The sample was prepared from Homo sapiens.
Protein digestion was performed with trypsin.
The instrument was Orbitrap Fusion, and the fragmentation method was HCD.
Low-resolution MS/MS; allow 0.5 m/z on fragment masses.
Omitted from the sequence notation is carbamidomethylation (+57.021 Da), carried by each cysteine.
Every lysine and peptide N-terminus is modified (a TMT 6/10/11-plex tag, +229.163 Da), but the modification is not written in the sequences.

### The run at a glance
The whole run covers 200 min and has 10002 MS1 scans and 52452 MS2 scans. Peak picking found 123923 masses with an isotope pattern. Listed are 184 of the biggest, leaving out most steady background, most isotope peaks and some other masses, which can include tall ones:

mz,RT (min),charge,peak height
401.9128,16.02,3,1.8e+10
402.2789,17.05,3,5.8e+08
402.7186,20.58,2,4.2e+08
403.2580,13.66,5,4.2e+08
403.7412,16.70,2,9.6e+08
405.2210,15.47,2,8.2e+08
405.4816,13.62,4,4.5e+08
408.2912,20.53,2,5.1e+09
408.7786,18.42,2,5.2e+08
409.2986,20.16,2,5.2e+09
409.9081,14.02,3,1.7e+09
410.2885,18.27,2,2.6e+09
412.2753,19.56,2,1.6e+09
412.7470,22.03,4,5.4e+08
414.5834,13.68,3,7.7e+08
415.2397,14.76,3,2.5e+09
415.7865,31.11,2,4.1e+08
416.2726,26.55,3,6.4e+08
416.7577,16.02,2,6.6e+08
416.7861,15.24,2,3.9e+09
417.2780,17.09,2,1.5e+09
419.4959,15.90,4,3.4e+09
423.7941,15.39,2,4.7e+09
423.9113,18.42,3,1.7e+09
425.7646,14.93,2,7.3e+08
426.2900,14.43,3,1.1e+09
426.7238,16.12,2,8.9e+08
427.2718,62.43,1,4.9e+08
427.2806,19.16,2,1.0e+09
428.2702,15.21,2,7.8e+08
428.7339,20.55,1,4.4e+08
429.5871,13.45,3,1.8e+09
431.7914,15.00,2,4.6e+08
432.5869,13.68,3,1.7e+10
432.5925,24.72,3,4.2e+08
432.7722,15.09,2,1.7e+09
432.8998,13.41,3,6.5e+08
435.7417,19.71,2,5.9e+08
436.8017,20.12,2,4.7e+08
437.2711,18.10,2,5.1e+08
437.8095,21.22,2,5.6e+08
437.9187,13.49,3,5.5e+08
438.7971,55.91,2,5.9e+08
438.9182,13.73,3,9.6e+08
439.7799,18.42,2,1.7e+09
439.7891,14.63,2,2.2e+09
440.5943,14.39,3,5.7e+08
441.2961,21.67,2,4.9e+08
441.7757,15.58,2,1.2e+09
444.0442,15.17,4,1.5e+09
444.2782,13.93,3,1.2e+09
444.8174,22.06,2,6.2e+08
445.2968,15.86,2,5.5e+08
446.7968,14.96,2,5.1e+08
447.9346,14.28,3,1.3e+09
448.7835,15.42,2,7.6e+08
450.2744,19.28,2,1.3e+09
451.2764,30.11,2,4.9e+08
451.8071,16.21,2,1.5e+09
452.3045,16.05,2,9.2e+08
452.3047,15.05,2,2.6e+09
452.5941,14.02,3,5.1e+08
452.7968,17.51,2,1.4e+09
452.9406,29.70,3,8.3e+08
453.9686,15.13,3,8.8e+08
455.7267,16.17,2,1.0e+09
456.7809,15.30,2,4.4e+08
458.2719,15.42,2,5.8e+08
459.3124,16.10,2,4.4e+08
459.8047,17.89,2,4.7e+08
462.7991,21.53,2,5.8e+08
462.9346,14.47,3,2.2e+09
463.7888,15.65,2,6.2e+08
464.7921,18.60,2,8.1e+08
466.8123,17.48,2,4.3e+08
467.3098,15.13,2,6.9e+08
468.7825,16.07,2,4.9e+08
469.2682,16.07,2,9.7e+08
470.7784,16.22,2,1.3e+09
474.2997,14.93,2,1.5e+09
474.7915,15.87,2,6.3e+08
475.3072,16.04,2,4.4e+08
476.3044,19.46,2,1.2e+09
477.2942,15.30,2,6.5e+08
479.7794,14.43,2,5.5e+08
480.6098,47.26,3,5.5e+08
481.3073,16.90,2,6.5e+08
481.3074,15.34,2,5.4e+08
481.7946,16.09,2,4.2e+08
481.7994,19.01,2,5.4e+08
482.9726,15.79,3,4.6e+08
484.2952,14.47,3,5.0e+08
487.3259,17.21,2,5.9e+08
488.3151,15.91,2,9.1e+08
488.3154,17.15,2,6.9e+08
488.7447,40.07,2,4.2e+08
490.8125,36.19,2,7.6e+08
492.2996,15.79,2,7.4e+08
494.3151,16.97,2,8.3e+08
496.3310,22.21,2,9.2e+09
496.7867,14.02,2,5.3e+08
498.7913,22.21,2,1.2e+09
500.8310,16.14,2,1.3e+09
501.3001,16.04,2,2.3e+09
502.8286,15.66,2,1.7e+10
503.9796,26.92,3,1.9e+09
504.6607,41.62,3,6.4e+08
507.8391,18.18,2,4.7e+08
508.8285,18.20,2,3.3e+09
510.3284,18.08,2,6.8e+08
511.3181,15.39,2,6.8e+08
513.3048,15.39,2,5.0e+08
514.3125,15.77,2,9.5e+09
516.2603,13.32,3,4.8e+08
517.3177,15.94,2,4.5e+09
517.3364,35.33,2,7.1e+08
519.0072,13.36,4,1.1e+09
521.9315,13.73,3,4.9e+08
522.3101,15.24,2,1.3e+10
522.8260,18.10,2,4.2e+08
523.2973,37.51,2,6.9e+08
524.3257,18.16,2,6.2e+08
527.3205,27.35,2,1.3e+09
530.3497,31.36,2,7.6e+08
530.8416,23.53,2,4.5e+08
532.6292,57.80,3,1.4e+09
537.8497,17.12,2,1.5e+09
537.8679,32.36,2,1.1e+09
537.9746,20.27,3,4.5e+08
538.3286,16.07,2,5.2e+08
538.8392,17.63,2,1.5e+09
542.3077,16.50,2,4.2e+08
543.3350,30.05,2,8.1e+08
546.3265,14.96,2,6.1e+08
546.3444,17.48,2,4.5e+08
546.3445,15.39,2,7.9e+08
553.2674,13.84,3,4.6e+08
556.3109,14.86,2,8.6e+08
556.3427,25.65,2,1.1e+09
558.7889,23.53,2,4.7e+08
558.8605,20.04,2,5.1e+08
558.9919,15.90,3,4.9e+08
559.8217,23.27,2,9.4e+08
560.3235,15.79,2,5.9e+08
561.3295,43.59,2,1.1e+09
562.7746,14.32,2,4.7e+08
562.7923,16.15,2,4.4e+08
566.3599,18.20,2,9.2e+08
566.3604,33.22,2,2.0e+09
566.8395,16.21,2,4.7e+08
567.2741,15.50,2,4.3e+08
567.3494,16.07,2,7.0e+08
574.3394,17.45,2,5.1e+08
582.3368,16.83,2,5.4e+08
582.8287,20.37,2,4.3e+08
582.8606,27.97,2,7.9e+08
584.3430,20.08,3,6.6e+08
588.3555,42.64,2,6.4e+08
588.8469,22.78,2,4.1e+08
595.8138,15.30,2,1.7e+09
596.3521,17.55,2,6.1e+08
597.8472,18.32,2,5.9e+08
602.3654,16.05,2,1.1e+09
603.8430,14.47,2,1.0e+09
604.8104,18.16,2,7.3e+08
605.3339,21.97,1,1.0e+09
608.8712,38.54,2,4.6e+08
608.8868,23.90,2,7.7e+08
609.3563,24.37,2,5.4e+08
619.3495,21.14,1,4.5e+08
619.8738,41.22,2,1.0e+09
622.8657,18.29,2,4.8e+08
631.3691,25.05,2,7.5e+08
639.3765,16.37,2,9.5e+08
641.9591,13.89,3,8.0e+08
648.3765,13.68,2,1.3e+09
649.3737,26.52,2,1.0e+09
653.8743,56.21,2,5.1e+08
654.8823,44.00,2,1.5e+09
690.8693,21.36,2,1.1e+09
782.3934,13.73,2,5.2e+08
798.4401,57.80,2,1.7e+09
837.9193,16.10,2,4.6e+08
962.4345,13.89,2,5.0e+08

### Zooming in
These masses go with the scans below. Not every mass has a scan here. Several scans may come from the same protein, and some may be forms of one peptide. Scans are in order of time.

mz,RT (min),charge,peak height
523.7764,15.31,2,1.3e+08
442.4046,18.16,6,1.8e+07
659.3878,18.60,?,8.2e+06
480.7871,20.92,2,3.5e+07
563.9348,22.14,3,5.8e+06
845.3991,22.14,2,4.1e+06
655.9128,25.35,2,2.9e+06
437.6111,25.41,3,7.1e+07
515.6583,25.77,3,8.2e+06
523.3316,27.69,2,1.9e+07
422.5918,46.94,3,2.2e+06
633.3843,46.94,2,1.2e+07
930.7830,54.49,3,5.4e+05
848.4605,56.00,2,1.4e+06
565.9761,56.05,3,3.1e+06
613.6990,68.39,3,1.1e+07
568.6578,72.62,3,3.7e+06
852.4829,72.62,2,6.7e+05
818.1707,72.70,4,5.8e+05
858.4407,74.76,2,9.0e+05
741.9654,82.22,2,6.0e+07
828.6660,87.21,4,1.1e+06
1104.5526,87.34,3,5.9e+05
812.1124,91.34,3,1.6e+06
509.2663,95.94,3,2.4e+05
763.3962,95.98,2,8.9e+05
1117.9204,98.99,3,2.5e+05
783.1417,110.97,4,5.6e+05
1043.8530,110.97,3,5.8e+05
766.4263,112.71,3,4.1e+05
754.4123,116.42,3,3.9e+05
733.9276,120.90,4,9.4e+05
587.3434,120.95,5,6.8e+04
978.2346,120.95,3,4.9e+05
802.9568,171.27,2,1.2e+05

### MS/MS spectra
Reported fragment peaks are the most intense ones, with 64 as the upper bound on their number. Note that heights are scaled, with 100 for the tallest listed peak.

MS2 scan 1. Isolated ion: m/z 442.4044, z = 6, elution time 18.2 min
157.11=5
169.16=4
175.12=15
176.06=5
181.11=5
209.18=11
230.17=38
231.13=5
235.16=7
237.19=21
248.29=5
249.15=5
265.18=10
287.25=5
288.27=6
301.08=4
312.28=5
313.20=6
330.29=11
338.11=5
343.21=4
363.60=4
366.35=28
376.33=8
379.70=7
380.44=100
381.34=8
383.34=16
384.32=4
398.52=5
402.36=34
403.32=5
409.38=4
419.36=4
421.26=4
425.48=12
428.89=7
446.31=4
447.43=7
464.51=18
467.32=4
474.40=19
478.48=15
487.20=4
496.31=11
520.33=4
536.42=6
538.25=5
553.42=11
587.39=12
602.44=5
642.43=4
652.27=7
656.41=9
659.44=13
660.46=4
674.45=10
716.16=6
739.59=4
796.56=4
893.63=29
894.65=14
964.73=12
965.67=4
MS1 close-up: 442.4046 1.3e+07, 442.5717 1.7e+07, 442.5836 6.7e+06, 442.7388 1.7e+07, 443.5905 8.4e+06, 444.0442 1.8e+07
Peaks accounted for:
mz,ion
175.12,y1
312.28,y2
383.34,y3
496.31,y4
659.44,y5
330.29,y5++
796.56,y6
893.63,y7
964.73,y8
716.16,y12++
287.25,b1
402.36,b2
380.44,b3++
739.59,b9++
366.35,y3-NH3
478.48,b5++ or y4-H2O
403.32,b2 13C
660.46,y5 13C
894.65,y7 13C
965.67,y8 13C
Call: GDKPVTYEEAHAPHYIAHR (99%)
Source protein: Small ribosomal subunit protein uS3m (MRPS24, Q96EL2)

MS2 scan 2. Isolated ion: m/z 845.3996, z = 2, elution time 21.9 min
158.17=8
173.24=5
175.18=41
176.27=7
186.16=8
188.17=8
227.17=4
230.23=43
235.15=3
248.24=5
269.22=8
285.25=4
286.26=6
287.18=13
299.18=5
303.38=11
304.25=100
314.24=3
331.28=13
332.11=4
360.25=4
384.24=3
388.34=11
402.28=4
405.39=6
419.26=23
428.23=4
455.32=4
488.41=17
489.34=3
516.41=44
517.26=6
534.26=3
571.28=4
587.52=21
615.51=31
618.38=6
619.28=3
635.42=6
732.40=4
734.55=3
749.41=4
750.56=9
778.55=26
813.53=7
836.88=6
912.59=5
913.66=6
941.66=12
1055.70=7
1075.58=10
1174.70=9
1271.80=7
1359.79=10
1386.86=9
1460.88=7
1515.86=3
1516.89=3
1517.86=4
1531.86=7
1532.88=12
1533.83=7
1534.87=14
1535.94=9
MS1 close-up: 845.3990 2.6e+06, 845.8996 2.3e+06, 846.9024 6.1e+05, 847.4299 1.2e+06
Peaks accounted for:
mz,ion
175.18,y1
304.25,y2
419.26,y3
534.26,y4
635.42,y5
749.41,y6
912.59,y7
1075.58,y8
1174.70,y9
1359.79,y11
331.28,b1
388.34,b2
516.41,b3
615.51,b4
778.55,b5
941.66,b6
1055.70,b7
1271.80,b9
1386.86,b10
1515.86,b11
158.17,y1-NH3
286.26,y2-H2O
287.18,y2-NH3
402.28,y3-NH3
618.38,y5-NH3
732.40,y6-NH3
303.38,a1
360.25,a2
488.41,a3
587.52,a4
750.56,a5
913.66,a6
1516.89,b11 13C
Call: TGQVYYNTDDER (99%)
Source protein: Grainyhead-like protein 2 homolog (GRHL2, Q6ISB3)

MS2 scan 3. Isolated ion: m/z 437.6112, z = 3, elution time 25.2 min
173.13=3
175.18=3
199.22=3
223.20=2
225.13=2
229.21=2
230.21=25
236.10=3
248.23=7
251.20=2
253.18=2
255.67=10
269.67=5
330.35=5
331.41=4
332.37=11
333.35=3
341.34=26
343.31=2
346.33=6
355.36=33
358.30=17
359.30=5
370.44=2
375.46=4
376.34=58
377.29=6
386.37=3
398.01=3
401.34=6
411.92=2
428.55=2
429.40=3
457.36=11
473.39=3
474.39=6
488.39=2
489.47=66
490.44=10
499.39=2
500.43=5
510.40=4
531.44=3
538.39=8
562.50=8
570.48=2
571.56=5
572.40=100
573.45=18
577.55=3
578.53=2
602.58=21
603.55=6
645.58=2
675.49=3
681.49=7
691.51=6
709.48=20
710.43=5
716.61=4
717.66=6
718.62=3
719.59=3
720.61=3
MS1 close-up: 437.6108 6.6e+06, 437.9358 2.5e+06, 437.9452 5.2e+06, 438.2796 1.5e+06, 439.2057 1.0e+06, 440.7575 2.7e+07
Peaks accounted for:
mz,ion
376.34,y1
489.47,y2
602.58,y3
358.30,b1
457.36,b2
572.40,b3
709.48,b4
355.36,b4++
330.35,a1
429.40,a2
377.29,y1 13C
490.44,y2 13C
573.45,b3 13C
603.55,y3 13C
710.43,b4 13C
Call: QVDHLIK (99%)
Source protein: FAST kinase domain-containing protein 4 (TBRG4, Q969Z0)

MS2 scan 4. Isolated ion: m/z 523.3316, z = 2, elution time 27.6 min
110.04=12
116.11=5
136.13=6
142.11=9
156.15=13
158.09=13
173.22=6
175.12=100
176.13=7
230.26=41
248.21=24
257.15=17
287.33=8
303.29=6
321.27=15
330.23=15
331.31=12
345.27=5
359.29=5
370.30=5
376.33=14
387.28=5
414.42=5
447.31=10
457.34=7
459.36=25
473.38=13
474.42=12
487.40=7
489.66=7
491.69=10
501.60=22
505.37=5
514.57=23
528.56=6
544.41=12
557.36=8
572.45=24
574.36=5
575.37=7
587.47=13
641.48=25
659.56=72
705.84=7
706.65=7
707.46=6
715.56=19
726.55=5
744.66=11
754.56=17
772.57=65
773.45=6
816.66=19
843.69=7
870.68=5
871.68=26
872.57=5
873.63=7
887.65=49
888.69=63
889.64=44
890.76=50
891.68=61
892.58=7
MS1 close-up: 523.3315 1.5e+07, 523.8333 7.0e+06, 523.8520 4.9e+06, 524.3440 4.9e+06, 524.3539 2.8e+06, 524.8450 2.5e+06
Peaks accounted for:
mz,ion
175.12,y1
387.28,y3
474.42,y4
587.47,y5
715.56,y6
331.31,b1
459.36,b2
572.45,b3
659.56,b4
772.57,b5
871.68,b6
158.09,y1-NH3
257.15,y2-NH3
370.30,y3-NH3
457.34,y4-NH3
641.48,b4-H2O
754.56,b5-H2O
303.29,a1
544.41,a3
843.69,a6
514.57,prec-H2O++
773.45,b5 13C
872.57,b6 13C
Call: TQISLVR (99%)
Source protein: DNA-directed RNA polymerase II subunit RPB2 (POLR2B, P30876)

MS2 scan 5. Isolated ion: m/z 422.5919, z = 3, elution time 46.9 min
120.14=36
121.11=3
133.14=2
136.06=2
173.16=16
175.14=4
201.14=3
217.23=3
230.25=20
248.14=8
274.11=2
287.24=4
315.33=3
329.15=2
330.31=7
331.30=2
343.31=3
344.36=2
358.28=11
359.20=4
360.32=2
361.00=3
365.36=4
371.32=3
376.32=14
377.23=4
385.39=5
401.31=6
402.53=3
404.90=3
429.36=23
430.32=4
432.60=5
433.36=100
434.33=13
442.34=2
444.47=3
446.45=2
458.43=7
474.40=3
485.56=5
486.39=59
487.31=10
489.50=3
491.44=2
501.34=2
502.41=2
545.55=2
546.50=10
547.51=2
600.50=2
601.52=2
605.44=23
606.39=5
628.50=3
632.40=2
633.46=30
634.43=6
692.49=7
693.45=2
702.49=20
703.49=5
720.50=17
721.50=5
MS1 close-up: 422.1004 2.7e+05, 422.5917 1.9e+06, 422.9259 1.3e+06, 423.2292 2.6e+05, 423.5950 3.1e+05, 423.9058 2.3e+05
Peaks accounted for:
mz,ion
376.32,y1
433.36,y2
546.50,y3
287.24,b1
358.28,b2
429.36,b3
486.39,b4
720.50,b6
702.49,b6-H2O
330.31,a2
401.31,a3
605.44,a5
633.46,y4 or b5
120.14,F immonium
359.20,b2 13C
377.23,y1 13C
430.32,b3 13C
434.33,y2 13C
487.31,b4 13C
547.51,y3 13C
703.49,b6-H2O 13C
721.50,b6 13C
Call: GAAGFSIGK (99%)
Source protein: Small ribosomal subunit protein uS5m (MRPS5, P82675)

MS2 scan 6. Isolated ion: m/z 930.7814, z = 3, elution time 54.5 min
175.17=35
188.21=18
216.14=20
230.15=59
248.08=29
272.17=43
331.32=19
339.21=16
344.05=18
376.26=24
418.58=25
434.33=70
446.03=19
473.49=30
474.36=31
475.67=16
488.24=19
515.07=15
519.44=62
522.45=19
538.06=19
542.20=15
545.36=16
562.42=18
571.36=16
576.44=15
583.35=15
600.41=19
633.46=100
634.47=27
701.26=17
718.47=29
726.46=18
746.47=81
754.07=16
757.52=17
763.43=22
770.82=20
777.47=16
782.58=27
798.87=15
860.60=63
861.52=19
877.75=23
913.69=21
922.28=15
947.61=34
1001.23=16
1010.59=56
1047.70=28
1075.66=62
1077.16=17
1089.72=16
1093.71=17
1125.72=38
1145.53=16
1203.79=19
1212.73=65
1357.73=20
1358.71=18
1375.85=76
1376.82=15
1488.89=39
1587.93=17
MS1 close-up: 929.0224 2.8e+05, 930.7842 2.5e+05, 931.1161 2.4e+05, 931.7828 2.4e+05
Peaks accounted for:
mz,ion
175.17,y1
434.33,y3
562.42,y4
782.58,y6
1010.59,y8
1125.72,y9
1212.73,y10
1375.85,y11
1488.89,y12
1587.93,y13
331.32,b1
418.58,b2
519.44,b3
633.46,b4
746.47,b5
860.60,b6
947.61,b7
474.36,b7++
1075.66,b8
1203.79,b9
545.36,y4-NH3
1357.73,y11-H2O
913.69,y15-H2O++
718.47,a5
1047.70,a8
634.47,b4 13C
861.52,b6 13C
1358.71,y11-H2O 13C
1376.82,y11 13C
Call: TSTNLNSQQVIYSDNNGYQMQR (99%)
Source protein: Epididymis-specific alpha-mannosidase (MAN2B2, Q9Y2E5)

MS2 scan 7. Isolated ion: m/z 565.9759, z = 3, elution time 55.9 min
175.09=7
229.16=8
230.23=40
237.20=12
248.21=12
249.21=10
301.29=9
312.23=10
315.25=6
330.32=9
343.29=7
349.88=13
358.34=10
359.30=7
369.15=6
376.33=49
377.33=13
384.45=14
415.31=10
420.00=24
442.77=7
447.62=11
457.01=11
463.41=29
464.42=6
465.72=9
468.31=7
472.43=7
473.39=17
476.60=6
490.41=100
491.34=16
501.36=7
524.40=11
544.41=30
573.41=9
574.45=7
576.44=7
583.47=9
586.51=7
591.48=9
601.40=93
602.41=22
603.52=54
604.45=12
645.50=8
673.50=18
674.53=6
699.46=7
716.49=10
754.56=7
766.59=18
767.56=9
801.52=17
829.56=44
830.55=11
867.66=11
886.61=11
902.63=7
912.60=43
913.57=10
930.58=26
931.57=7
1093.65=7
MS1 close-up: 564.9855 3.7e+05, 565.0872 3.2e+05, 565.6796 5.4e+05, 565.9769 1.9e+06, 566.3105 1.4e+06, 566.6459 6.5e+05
Peaks accounted for:
mz,ion
376.33,y1
490.41,y2
603.52,y3
766.59,y4
867.66,y5
358.34,b1
415.31,b2
544.41,b3
601.40,b4
301.29,b4++
349.88,b5++
829.56,b6
930.58,b7
465.72,b7++
1093.65,b8
472.43,y2-H2O
473.39,y2-NH3
586.51,y3-NH3
583.47,b4-H2O
457.01,b7-H2O++
330.32,a1
573.41,a4
377.33,y1 13C
491.34,y2 13C
602.41,b4 13C
604.45,y3 13C
767.56,y4 13C
830.55,b6 13C
931.57,b7 13C
Call: QGEGPMTYLNK (99%)
Source protein: Grainyhead-like protein 2 homolog (GRHL2, Q6ISB3)

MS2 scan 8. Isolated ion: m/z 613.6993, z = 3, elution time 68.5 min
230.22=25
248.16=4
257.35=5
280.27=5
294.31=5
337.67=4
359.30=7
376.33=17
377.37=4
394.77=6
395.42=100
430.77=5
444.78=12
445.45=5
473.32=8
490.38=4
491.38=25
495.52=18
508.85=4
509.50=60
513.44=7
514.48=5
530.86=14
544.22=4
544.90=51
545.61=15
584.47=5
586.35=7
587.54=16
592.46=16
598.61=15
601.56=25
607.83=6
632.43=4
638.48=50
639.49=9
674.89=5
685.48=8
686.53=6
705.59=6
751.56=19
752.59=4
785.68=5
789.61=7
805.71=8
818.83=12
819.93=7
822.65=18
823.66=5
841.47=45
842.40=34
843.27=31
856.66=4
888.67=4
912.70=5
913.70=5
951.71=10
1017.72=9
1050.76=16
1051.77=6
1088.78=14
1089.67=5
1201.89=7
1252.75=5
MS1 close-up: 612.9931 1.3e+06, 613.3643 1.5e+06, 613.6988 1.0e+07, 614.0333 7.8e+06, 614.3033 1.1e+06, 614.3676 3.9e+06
Peaks accounted for:
mz,ion
376.33,y1
491.38,y2
638.48,y3
751.56,y4
822.65,y5
951.71,y6
1050.76,y7
1252.75,y9
587.54,b1
294.31,b1++
789.61,b3
395.42,b3++
888.67,b4
444.78,b4++
1017.72,b5
509.50,b5++
1088.78,b6
544.90,b6++
1201.89,b7
601.56,b7++
359.30,y1-NH3
473.32,y2-H2O
592.46,b7-H2O++
377.37,y1 13C
639.49,y3 13C
752.59,y4 13C
823.66,y5 13C
1051.77,y7 13C
1089.67,b6 13C
Call: KSDVEAIFS[+27.9949]K (90%)
Source protein: Heterogeneous nuclear ribonucleoproteins C1/C2 (HNRNPC, P07910) (or a close relative)

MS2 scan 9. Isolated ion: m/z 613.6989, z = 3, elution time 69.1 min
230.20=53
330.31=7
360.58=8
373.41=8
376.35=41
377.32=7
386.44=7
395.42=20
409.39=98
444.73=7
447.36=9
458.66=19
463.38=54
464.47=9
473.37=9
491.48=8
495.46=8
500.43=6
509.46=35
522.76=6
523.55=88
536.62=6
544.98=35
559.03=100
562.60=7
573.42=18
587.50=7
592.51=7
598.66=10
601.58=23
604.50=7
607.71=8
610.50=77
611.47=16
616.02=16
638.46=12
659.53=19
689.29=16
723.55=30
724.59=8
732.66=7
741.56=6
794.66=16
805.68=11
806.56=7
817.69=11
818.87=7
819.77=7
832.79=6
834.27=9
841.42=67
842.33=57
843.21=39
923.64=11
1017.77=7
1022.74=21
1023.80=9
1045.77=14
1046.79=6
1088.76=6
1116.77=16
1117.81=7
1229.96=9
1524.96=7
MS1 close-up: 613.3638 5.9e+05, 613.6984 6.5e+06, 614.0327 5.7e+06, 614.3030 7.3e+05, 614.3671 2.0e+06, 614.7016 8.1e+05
Peaks accounted for:
mz,ion
376.35,y1
463.38,y2
610.50,y3
723.55,y4
794.66,y5
923.64,y6
1022.74,y7
587.50,b1
817.69,b3
409.39,b3++
1045.77,b5
523.55,b5++
1116.77,b6
559.03,b6++
1229.96,b7
689.29,b8++
732.66,b9++
592.51,y3-H2O
377.32,y1 13C
464.47,y2 13C
611.47,y3 13C
724.59,y4 13C
818.87,b3 13C
1023.80,y7 13C
1046.79,b5 13C
1117.81,b6 13C
Call: KS[+27.9949]DVEAIFSK (90%)
Source protein: Heterogeneous nuclear ribonucleoproteins C1/C2 (HNRNPC, P07910) (or a close relative)

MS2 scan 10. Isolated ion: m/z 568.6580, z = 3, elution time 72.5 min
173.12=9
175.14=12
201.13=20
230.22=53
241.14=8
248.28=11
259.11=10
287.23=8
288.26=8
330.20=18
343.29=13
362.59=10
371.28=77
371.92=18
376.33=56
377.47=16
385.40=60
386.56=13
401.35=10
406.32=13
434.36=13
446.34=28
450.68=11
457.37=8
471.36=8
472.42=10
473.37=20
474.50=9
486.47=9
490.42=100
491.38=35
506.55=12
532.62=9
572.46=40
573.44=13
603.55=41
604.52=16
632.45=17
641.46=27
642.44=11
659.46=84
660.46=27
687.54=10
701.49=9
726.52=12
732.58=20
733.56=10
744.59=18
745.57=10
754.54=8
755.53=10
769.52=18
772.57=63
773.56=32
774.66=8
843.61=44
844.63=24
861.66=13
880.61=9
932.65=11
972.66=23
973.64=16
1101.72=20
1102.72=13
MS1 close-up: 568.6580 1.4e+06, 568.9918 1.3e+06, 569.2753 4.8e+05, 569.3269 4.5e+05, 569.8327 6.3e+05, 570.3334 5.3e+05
Peaks accounted for:
mz,ion
376.33,y1
490.42,y2
603.55,y3
732.58,y4
861.66,y5
932.65,y6
343.29,b1
457.37,b2
572.46,b3
659.46,b4
772.57,b5
843.61,b6
972.66,b7
1101.72,b8
472.42,y2-H2O
473.37,y2-NH3
641.46,b4-H2O
754.54,b5-H2O
377.47,y1 13C
491.38,y2 13C
573.44,b3 13C
604.52,y3 13C
660.46,b4 13C
733.56,y4 13C
773.56,b5 13C
844.63,b6 13C
973.64,b7 13C
1102.72,b8 13C
Call: LNDSIAEELNK (99%)
Source protein: DNA-directed RNA polymerase III subunit RPC8 (POLR3H, Q9Y535)

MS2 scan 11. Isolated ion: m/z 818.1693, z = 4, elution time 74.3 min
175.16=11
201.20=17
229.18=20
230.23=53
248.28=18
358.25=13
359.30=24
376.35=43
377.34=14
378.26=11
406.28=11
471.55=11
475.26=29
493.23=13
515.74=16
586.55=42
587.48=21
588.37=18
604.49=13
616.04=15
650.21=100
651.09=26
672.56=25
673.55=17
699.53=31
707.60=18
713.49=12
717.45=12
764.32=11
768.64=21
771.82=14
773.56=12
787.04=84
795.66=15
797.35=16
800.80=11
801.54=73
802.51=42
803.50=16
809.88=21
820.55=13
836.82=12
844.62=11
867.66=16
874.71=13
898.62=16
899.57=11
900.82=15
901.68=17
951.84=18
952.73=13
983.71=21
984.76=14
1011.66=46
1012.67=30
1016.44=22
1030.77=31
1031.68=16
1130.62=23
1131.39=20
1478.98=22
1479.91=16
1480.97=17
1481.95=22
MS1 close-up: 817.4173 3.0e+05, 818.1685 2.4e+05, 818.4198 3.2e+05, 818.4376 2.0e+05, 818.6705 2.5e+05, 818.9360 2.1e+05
Peaks accounted for:
mz,ion
376.35,y1
586.55,y3
844.62,y5
650.21,y7++
707.60,y8++
836.82,y10++
951.84,y12++
1016.44,y13++
359.30,b1
672.56,b4
801.54,b5
898.62,b6
1011.66,b7
471.55,y2-H2O
377.34,y1 13C
587.48,y3 13C
802.51,b5 13C
899.57,b6 13C
1012.67,b7 13C
Call: EPSEEPLPMETEEEDPKEEPIK (99%)
Source protein: Transcription elongation regulator 1 (TCERG1, O14776)

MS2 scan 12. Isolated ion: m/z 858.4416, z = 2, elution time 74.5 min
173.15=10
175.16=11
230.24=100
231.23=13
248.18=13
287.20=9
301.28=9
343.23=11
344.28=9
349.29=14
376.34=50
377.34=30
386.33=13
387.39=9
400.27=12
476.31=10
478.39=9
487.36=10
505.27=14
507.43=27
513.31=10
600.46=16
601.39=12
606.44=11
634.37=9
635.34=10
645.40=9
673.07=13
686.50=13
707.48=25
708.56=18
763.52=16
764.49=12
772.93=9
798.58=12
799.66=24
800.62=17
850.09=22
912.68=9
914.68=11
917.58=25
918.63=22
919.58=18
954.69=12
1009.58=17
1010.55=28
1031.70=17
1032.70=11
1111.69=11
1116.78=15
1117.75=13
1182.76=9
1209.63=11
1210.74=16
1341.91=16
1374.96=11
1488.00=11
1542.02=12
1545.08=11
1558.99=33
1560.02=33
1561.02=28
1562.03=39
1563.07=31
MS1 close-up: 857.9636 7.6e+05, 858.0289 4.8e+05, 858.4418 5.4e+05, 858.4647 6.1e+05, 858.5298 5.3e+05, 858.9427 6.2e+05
Peaks accounted for:
mz,ion
376.34,y1
507.43,y2
707.48,y4
505.27,b2
634.37,b3
763.52,b4
1009.58,b6
1209.63,b8
487.36,b2-H2O
349.29,a1
606.44,y3 or a3
Call: FQEEMDTVMK (99%)
Source protein: Nucleolar GTP-binding protein 2 (GNL2, Q13823)

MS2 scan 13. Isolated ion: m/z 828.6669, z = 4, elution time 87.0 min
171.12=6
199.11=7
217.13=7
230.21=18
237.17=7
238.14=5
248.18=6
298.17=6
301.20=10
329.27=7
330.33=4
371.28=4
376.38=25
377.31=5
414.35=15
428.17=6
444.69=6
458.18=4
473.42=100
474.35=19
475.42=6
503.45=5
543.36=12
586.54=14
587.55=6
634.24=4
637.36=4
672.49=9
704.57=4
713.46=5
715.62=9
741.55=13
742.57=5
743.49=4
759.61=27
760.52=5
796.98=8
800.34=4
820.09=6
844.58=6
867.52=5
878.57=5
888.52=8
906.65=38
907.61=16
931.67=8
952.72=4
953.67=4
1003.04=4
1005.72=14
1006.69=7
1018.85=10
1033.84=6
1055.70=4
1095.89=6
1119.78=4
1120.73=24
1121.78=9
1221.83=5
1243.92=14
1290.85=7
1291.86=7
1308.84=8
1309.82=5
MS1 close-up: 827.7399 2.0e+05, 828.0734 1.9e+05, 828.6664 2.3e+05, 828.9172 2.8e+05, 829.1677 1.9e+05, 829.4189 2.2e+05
Peaks accounted for:
mz,ion
376.38,y1
473.42,y2
586.54,y3
715.62,y4
844.58,y5
931.67,y6
1018.85,y7
1119.78,y8
1291.86,y10
329.27,b1
543.36,b3
672.49,b4
759.61,b5
906.65,b6
1005.72,b7
1120.73,b8
1221.83,b9
1308.84,b10
741.55,b5-H2O
888.52,b6-H2O
377.31,y1 13C
474.35,y2 13C
587.55,y3 13C
742.57,b5-H2O 13C
760.52,b5 13C
907.61,b6 13C
1006.69,b7 13C
1121.78,b8 13C
1309.82,b10 13C
Call: VVDESFVDTSPTGPSSADATTSSEELPK (99%)
Source protein: DNA-directed RNA polymerase III subunit RPC8 (POLR3H, Q9Y535)

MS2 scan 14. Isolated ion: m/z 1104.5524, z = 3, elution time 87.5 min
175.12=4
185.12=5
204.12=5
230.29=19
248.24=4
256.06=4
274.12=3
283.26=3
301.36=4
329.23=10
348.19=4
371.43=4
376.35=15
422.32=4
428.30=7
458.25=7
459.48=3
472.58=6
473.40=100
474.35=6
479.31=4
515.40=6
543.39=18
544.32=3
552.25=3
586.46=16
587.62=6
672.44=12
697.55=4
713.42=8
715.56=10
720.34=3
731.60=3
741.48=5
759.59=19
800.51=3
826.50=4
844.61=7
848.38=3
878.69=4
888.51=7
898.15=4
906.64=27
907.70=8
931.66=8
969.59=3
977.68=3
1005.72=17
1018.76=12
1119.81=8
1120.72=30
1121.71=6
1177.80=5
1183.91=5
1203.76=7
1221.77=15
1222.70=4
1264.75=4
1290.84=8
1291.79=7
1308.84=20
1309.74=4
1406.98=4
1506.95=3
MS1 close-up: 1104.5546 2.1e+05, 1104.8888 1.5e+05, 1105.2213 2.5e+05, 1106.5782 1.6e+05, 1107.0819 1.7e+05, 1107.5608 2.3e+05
The same neutral mass as scan 13, in a different charge state. The peaks in common include that scan's y1, y2, y3, y4, y5, y6, y7 and y8.
Peaks accounted for:
mz,ion
376.35,y1
473.40,y2
586.46,y3
715.56,y4
844.61,y5
931.66,y6
1018.76,y7
1119.81,y8
1406.98,y11
329.23,b1
428.30,b2
543.39,b3
672.44,b4
759.59,b5
906.64,b6
1005.72,b7
1120.72,b8
1221.77,b9
1308.84,b10
1506.95,b12
697.55,y4-H2O
741.48,b5-H2O
888.51,b6-H2O
301.36,a1
515.40,a3
977.68,a7
474.35,y2 13C
544.32,b3 13C
587.62,y3 13C
907.70,b6 13C
1121.71,b8 13C
1222.70,b9 13C
1309.74,b10 13C
Call: VVDESFVDTSPTGPSSADATTSSEELPK (99%)
Source protein: DNA-directed RNA polymerase III subunit RPC8 (POLR3H, Q9Y535)

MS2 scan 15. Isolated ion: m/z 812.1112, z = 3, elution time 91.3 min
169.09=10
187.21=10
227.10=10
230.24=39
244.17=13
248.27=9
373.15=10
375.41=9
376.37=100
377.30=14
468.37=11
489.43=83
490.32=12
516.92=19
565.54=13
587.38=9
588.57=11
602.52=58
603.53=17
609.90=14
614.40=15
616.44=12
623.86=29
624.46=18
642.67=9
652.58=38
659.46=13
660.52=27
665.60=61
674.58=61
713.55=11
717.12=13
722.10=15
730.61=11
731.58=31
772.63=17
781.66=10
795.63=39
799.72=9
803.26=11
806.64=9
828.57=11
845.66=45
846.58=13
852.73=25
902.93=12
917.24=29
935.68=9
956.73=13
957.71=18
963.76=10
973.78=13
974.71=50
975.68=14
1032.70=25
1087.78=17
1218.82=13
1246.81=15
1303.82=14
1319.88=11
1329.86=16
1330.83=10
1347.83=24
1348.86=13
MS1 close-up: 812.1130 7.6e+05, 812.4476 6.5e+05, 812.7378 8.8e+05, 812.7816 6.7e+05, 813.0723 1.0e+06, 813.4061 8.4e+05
Peaks accounted for:
mz,ion
376.37,y1
489.43,y2
602.52,y3
731.58,y4
845.66,y5
974.71,y6
1087.78,y7
616.44,b3
588.57,b8++
1246.81,b9
623.86,b9++
1347.83,b10
674.58,b10++
795.63,b12++
852.73,b13++
917.24,b14++
973.78,b15++
713.55,y4-H2O
828.57,y5-NH3
665.60,b10-H2O++
722.10,b11-H2O++
377.30,y1 13C
490.32,y2 13C
603.53,y3 13C
846.58,y5 13C
975.68,y6 13C
1348.86,b10 13C
Call: DRDVTFS[+27.9949]PATIENELIK (60%); else DRDVTFSPAT[+27.9949]IENELIK (20%)
Localization is not certain.
Source protein: Mesencephalic astrocyte-derived neurotrophic factor (MANF, P55145), if the peptide is right

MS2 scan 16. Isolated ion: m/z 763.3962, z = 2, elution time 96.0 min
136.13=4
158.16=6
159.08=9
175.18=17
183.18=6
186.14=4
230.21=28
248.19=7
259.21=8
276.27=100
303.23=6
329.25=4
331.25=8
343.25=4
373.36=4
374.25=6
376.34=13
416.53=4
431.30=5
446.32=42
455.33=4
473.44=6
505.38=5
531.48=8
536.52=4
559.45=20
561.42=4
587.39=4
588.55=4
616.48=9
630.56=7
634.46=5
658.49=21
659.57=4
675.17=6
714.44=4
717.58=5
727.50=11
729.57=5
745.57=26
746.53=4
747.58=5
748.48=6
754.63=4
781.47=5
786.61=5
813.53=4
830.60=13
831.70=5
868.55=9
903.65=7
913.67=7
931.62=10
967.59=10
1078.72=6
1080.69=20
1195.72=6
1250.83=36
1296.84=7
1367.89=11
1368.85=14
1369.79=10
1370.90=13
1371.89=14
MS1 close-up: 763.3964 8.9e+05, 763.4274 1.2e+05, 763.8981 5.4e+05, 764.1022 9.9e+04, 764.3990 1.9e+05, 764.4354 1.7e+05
Peaks accounted for:
mz,ion
175.18,y1
276.27,y2
781.47,y6
868.55,y7
967.59,y8
1080.69,y9
1195.72,y10
331.25,b1
446.32,b2
559.45,b3
658.49,b4
745.57,b5
931.62,b6
1078.72,b7
1250.83,b9
158.16,y1-NH3
259.21,y2-NH3
373.36,y3-H2O
374.25,y3-NH3
431.30,y4-NH3
727.50,b5-H2O
913.67,b6-H2O
303.23,a1
531.48,a3
630.56,a4
717.58,a5
903.65,a6
754.63,prec-H2O++
159.08,W immonium
659.57,b4 13C
746.53,b5 13C
Call: TDIVSWFGDTR (99%)
Source protein: Zinc fingers and homeoboxes protein 1 (ZHX1, Q9UKY1)

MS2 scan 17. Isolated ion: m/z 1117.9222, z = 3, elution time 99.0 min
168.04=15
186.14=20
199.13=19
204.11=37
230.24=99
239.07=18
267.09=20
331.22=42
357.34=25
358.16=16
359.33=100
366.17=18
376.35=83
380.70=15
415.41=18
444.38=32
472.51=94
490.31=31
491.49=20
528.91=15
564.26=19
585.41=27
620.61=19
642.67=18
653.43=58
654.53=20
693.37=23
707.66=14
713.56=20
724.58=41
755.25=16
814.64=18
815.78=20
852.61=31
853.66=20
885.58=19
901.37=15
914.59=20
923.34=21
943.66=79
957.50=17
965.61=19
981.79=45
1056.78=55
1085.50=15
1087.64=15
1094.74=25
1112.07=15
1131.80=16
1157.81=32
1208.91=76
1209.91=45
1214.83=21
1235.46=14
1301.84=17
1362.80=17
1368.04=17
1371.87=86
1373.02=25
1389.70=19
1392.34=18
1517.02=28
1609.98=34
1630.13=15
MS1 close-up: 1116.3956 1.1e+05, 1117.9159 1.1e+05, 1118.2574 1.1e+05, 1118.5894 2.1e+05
Peaks accounted for:
mz,ion
376.35,y1
490.31,y2
653.43,y3
724.58,y4
852.61,y5
981.79,y6
1094.74,y7
1208.91,y8
1371.87,y9
755.25,y10++
1609.98,y11
1392.34,y23++
359.33,b1
713.56,b5
357.34,b5++
814.64,b6
943.66,b7
1056.78,b8
528.91,b8++
1157.81,b9
1214.83,b10
1301.84,b11
1517.02,b13
1630.13,b14
815.78,b14++
331.22,a1
444.38,a2
472.51,b2 or y2-H2O
1112.07,prec-H2O+++
654.53,y3 13C
853.66,y5 13C
1209.91,y8 13C
1373.02,y9 13C
Call: ELPGSTELTGSTNLITHYNLEQAYNK (99%)
Source protein: Mediator of RNA polymerase II transcription subunit 19 (MED19, A0JLT2)

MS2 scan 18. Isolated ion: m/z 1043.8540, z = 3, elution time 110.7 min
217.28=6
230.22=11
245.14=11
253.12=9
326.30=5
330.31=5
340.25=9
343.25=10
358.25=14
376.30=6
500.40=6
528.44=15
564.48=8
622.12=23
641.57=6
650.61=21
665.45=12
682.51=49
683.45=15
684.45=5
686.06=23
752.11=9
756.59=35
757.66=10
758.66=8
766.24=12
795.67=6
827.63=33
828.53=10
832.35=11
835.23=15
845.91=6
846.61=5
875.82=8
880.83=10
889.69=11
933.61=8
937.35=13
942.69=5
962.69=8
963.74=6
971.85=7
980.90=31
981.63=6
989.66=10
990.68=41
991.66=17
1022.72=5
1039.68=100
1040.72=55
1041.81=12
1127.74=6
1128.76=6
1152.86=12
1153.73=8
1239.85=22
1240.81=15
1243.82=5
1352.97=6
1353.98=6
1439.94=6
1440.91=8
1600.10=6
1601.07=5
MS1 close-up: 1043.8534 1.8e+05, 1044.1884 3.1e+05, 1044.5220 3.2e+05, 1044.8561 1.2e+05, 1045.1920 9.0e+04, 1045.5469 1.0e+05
Peaks accounted for:
mz,ion
343.25,y3
682.51,y6
795.67,y7
942.69,y8
1039.68,y9
1152.86,y10
1239.85,y11
1352.97,y12
1439.94,y13
1600.10,y14
358.25,b1
528.44,b3
641.57,b4
756.59,b5
827.63,b6
990.68,b7
1127.74,b8
564.48,b8++
622.12,b9++
650.61,b10++
686.06,b11++
766.24,b12++
845.91,b13++
889.69,b14++
989.66,b16++
326.30,y3-NH3
665.45,y6-NH3
1022.72,y9-NH3
937.35,b15-H2O++
330.31,a1
500.40,a3
962.69,a7
880.83,y15++ or b14-H2O++
683.45,y6 13C
757.66,b5 13C
828.53,b6 13C
991.66,b7 13C
1040.72,y9 13C
1128.76,b8 13C
1153.73,y10 13C
1240.81,y11 13C
1353.98,y12 13C
1601.07,y14 13C
Call: QGLLDAYHDGACCSLSIPFIPQNPAR (99%)
Source protein: Nuclear RNA export factor 1 (NXF1, Q9UBU9)

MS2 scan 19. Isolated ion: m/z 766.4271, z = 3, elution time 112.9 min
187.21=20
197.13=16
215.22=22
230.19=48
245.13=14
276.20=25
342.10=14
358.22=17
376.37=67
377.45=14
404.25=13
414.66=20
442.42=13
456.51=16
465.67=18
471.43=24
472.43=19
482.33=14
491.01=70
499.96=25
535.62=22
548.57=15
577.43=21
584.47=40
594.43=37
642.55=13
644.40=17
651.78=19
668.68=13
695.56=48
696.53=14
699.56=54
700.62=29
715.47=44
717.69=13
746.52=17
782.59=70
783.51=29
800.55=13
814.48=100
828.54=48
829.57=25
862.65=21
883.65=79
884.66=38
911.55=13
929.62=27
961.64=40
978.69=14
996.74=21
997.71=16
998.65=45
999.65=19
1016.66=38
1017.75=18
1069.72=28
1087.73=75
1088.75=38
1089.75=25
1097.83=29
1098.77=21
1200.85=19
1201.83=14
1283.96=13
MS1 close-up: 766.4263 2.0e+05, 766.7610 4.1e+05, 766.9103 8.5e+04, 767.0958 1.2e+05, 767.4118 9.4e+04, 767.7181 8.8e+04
Peaks accounted for:
mz,ion
376.37,y1
594.43,y2
695.56,y3
782.59,y4
883.65,y5
442.42,y5++
996.74,y6
1097.83,y7
471.43,b2
584.47,b3
699.56,b4
828.54,b5
929.62,b6
1016.66,b7
1087.73,b8
1200.85,b9
651.78,b10++
961.64,b15++
577.43,y2-NH3
978.69,y6-H2O
911.55,b6-H2O
998.65,b7-H2O
1069.72,b8-H2O
535.62,b8-H2O++
642.55,b10-H2O++
377.45,y1 13C
696.53,y3 13C
700.62,b4 13C
783.51,y4 13C
829.57,b5 13C
884.66,y5 13C
997.71,y6 13C
1017.75,b7 13C
1088.75,b8 13C
1098.77,y7 13C
1201.83,b9 13C
Call: QLLDETSAITLTSTW[+31.9898]K (90%)
Source protein: Transcription elongation regulator 1 (TCERG1, O14776)

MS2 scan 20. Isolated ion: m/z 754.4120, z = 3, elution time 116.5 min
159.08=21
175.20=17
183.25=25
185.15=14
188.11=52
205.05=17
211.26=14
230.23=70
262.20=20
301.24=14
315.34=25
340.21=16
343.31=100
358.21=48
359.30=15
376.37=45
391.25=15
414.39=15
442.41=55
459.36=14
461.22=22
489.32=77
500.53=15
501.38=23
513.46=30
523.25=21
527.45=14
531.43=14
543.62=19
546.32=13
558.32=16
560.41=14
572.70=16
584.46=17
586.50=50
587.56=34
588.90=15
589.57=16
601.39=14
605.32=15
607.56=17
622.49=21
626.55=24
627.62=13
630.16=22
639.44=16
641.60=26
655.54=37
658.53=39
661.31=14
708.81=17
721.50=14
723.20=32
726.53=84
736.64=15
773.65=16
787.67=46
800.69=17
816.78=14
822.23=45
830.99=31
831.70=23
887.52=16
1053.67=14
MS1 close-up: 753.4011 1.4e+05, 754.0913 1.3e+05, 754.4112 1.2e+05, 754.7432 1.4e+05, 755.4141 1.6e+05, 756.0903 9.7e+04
Peaks accounted for:
mz,ion
205.05,y1
262.20,y2
391.25,y3
601.39,y5
831.70,b3
501.38,b5++
586.50,b7++
630.16,b8++
658.53,b9++
723.20,b10++
787.67,b11++
830.99,b12++
159.08,W immonium
Call: KPFVALGSGEESPLEGW (99%)
Source protein: tRNA-dihydrouridine(20) synthase [NAD(P)+]-like (DUS2, Q9NX74)

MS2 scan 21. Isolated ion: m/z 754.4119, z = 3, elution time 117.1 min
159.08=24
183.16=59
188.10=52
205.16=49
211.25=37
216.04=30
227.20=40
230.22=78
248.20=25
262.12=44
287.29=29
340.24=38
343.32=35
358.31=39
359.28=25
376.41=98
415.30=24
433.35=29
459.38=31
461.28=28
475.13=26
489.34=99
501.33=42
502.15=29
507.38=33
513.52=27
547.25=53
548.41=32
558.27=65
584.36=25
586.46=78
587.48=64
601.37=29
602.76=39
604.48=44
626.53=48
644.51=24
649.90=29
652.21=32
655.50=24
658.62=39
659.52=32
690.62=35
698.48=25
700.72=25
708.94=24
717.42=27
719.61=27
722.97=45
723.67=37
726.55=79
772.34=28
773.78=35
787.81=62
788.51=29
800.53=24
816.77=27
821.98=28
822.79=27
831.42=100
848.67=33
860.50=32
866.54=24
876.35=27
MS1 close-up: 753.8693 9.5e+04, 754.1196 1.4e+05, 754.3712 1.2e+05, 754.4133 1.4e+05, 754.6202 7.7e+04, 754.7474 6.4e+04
Same precursor as scan 20. Recurring here: scan 20's b5++, b7++, b9++, b10++, b11++, y1, y2 and y5.
Peaks accounted for:
mz,ion
205.16,y1
262.12,y2
601.37,y5
501.33,b5++
586.46,b7++
658.62,b9++
722.97,b10++
787.81,b11++
821.98,b12-H2O++
831.42,b3 or b12++
159.08,W immonium
Call: KPFVALGSGEESPLEGW (99%)
Source protein: tRNA-dihydrouridine(20) synthase [NAD(P)+]-like (DUS2, Q9NX74)

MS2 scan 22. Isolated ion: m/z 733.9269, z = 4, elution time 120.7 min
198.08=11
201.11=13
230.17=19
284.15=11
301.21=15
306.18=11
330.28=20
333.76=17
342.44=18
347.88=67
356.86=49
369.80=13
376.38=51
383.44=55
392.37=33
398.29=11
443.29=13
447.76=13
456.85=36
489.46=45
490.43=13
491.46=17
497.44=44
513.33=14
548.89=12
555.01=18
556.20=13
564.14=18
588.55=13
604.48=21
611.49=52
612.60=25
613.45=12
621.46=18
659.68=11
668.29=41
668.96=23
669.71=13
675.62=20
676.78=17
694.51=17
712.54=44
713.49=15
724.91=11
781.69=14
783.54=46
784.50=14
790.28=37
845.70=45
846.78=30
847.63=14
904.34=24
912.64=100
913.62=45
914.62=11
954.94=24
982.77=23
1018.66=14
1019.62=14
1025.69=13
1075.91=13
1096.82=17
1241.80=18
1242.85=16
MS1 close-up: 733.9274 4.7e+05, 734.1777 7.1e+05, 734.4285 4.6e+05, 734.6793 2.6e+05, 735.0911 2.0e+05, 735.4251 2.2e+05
Peaks accounted for:
mz,ion
376.38,y1
489.46,y2
588.55,y3
675.62,y4
845.70,y6
982.77,y7
1096.82,y8
790.28,y12++
904.34,y14++
954.94,y15++
1075.91,y17++
301.21,b1
398.29,b2
497.44,b3
611.49,b4
712.54,b5
356.86,b5++
783.54,b6
392.37,b6++
912.64,b7
456.85,b7++
1025.69,b8
1241.80,b10
694.51,b5-H2O
490.43,y2 13C
612.60,b4 13C
713.49,b5 13C
784.50,b6 13C
913.62,b7 13C
1242.85,b10 13C
Call: APVNTAELTDLLIQQNHIGSVIK (99%)
Source protein: BRCA2 and CDKN1A-interacting protein (BCCIP, Q9P287)

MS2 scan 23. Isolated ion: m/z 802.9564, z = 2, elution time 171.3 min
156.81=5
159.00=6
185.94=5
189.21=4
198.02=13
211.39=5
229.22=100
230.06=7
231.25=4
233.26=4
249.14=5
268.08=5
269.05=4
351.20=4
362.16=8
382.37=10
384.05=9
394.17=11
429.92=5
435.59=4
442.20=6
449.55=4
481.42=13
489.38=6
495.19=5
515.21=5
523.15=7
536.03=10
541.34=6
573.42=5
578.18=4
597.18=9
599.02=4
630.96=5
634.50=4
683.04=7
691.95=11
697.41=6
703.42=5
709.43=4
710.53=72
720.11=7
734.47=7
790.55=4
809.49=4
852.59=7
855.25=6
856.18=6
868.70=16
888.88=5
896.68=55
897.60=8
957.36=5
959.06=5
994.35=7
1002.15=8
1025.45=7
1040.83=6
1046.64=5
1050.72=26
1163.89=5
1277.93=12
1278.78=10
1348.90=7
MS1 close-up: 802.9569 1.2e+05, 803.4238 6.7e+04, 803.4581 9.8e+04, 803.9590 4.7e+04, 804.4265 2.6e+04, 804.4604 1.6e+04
Peaks accounted for:
mz,ion
229.22,y2
442.20,y4
709.43,y7
597.18,b3
710.53,b4
896.68,b5
1050.72,b7
1163.89,b8
1277.93,b9
211.39,y2-H2O
868.70,a5
1348.90,a10
897.60,b5 13C
1278.78,b9 13C
Call: YGFLWPGLNVPL (98%)
Source protein: Small ribosomal subunit protein uS5m (MRPS5, P82675)

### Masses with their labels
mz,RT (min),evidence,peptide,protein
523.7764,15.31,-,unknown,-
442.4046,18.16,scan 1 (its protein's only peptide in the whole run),GDKPVTYEEAHAPHYIAHR,MRPS24 (rests on one peptide)
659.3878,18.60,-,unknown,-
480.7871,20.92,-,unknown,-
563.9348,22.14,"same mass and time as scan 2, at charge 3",TGQVYYNTDDER,GRHL2
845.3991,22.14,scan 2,TGQVYYNTDDER,GRHL2
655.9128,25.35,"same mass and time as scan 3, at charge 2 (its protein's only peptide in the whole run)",QVDHLIK,TBRG4 (rests on one peptide)
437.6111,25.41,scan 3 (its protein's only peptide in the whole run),QVDHLIK,TBRG4 (rests on one peptide)
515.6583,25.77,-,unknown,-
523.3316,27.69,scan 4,TQISLVR,POLR2B
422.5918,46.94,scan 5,GAAGFSIGK,MRPS5
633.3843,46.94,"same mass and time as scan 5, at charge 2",GAAGFSIGK,MRPS5
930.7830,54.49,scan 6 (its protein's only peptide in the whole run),TSTNLNSQQVIYSDNNGYQMQR,MAN2B2 (rests on one peptide)
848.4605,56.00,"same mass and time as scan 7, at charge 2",QGEGPMTYLNK,GRHL2
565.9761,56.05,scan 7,QGEGPMTYLNK,GRHL2
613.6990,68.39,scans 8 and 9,KSDVEAIFS[+27.9949]K,HNRNPC (or a close relative)
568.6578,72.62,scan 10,LNDSIAEELNK,POLR3H
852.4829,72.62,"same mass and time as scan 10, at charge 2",LNDSIAEELNK,POLR3H
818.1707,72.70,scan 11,EPSEEPLPMETEEEDPKEEPIK,TCERG1
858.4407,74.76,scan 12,FQEEMDTVMK,GNL2
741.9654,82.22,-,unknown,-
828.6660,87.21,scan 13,VVDESFVDTSPTGPSSADATTSSEELPK,POLR3H
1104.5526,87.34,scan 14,VVDESFVDTSPTGPSSADATTSSEELPK,POLR3H
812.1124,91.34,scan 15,DRDVTFS[+27.9949]PATIENELIK (uncertain),"MANF, if the peptide is right"
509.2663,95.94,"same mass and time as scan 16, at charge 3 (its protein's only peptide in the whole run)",TDIVSWFGDTR,ZHX1 (rests on one peptide)
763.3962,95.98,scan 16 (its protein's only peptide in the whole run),TDIVSWFGDTR,ZHX1 (rests on one peptide)
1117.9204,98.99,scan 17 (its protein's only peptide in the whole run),ELPGSTELTGSTNLITHYNLEQAYNK,MED19 (rests on one peptide)
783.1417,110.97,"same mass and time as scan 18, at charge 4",QGLLDAYHDGACCSLSIPFIPQNPAR,NXF1
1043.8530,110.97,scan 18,QGLLDAYHDGACCSLSIPFIPQNPAR,NXF1
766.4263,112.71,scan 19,QLLDETSAITLTSTW[+31.9898]K,TCERG1
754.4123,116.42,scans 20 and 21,KPFVALGSGEESPLEGW,DUS2
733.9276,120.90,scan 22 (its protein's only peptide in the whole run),APVNTAELTDLLIQQNHIGSVIK,BCCIP (rests on one peptide)
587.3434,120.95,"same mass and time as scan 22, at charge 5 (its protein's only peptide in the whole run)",APVNTAELTDLLIQQNHIGSVIK,BCCIP (rests on one peptide)
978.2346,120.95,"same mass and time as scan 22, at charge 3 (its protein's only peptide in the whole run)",APVNTAELTDLLIQQNHIGSVIK,BCCIP (rests on one peptide)
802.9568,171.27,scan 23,YGFLWPGLNVPL,MRPS5

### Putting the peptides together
- Scans 2 and 7: 2 peptides of Grainyhead-like protein 2 homolog (GRHL2, Q6ISB3). These scans cover residues 262-272 and 493-504 of its 625 residues.
- Scans 5 and 23: 2 peptides of Small ribosomal subunit protein uS5m (MRPS5, P82675). These scans cover residues 137-148 and 252-260 of its 430 residues.
- Scans 10, 13 and 14: 2 peptides of DNA-directed RNA polymerase III subunit RPC8 (POLR3H, Q9Y535). These scans cover residues 22-32 and 152-179 of its 204 residues.
- Scans 11 and 19: 2 peptides of Transcription elongation regulator 1 (TCERG1, O14776). These scans cover residues 479-500 and 963-978 of its 1098 residues.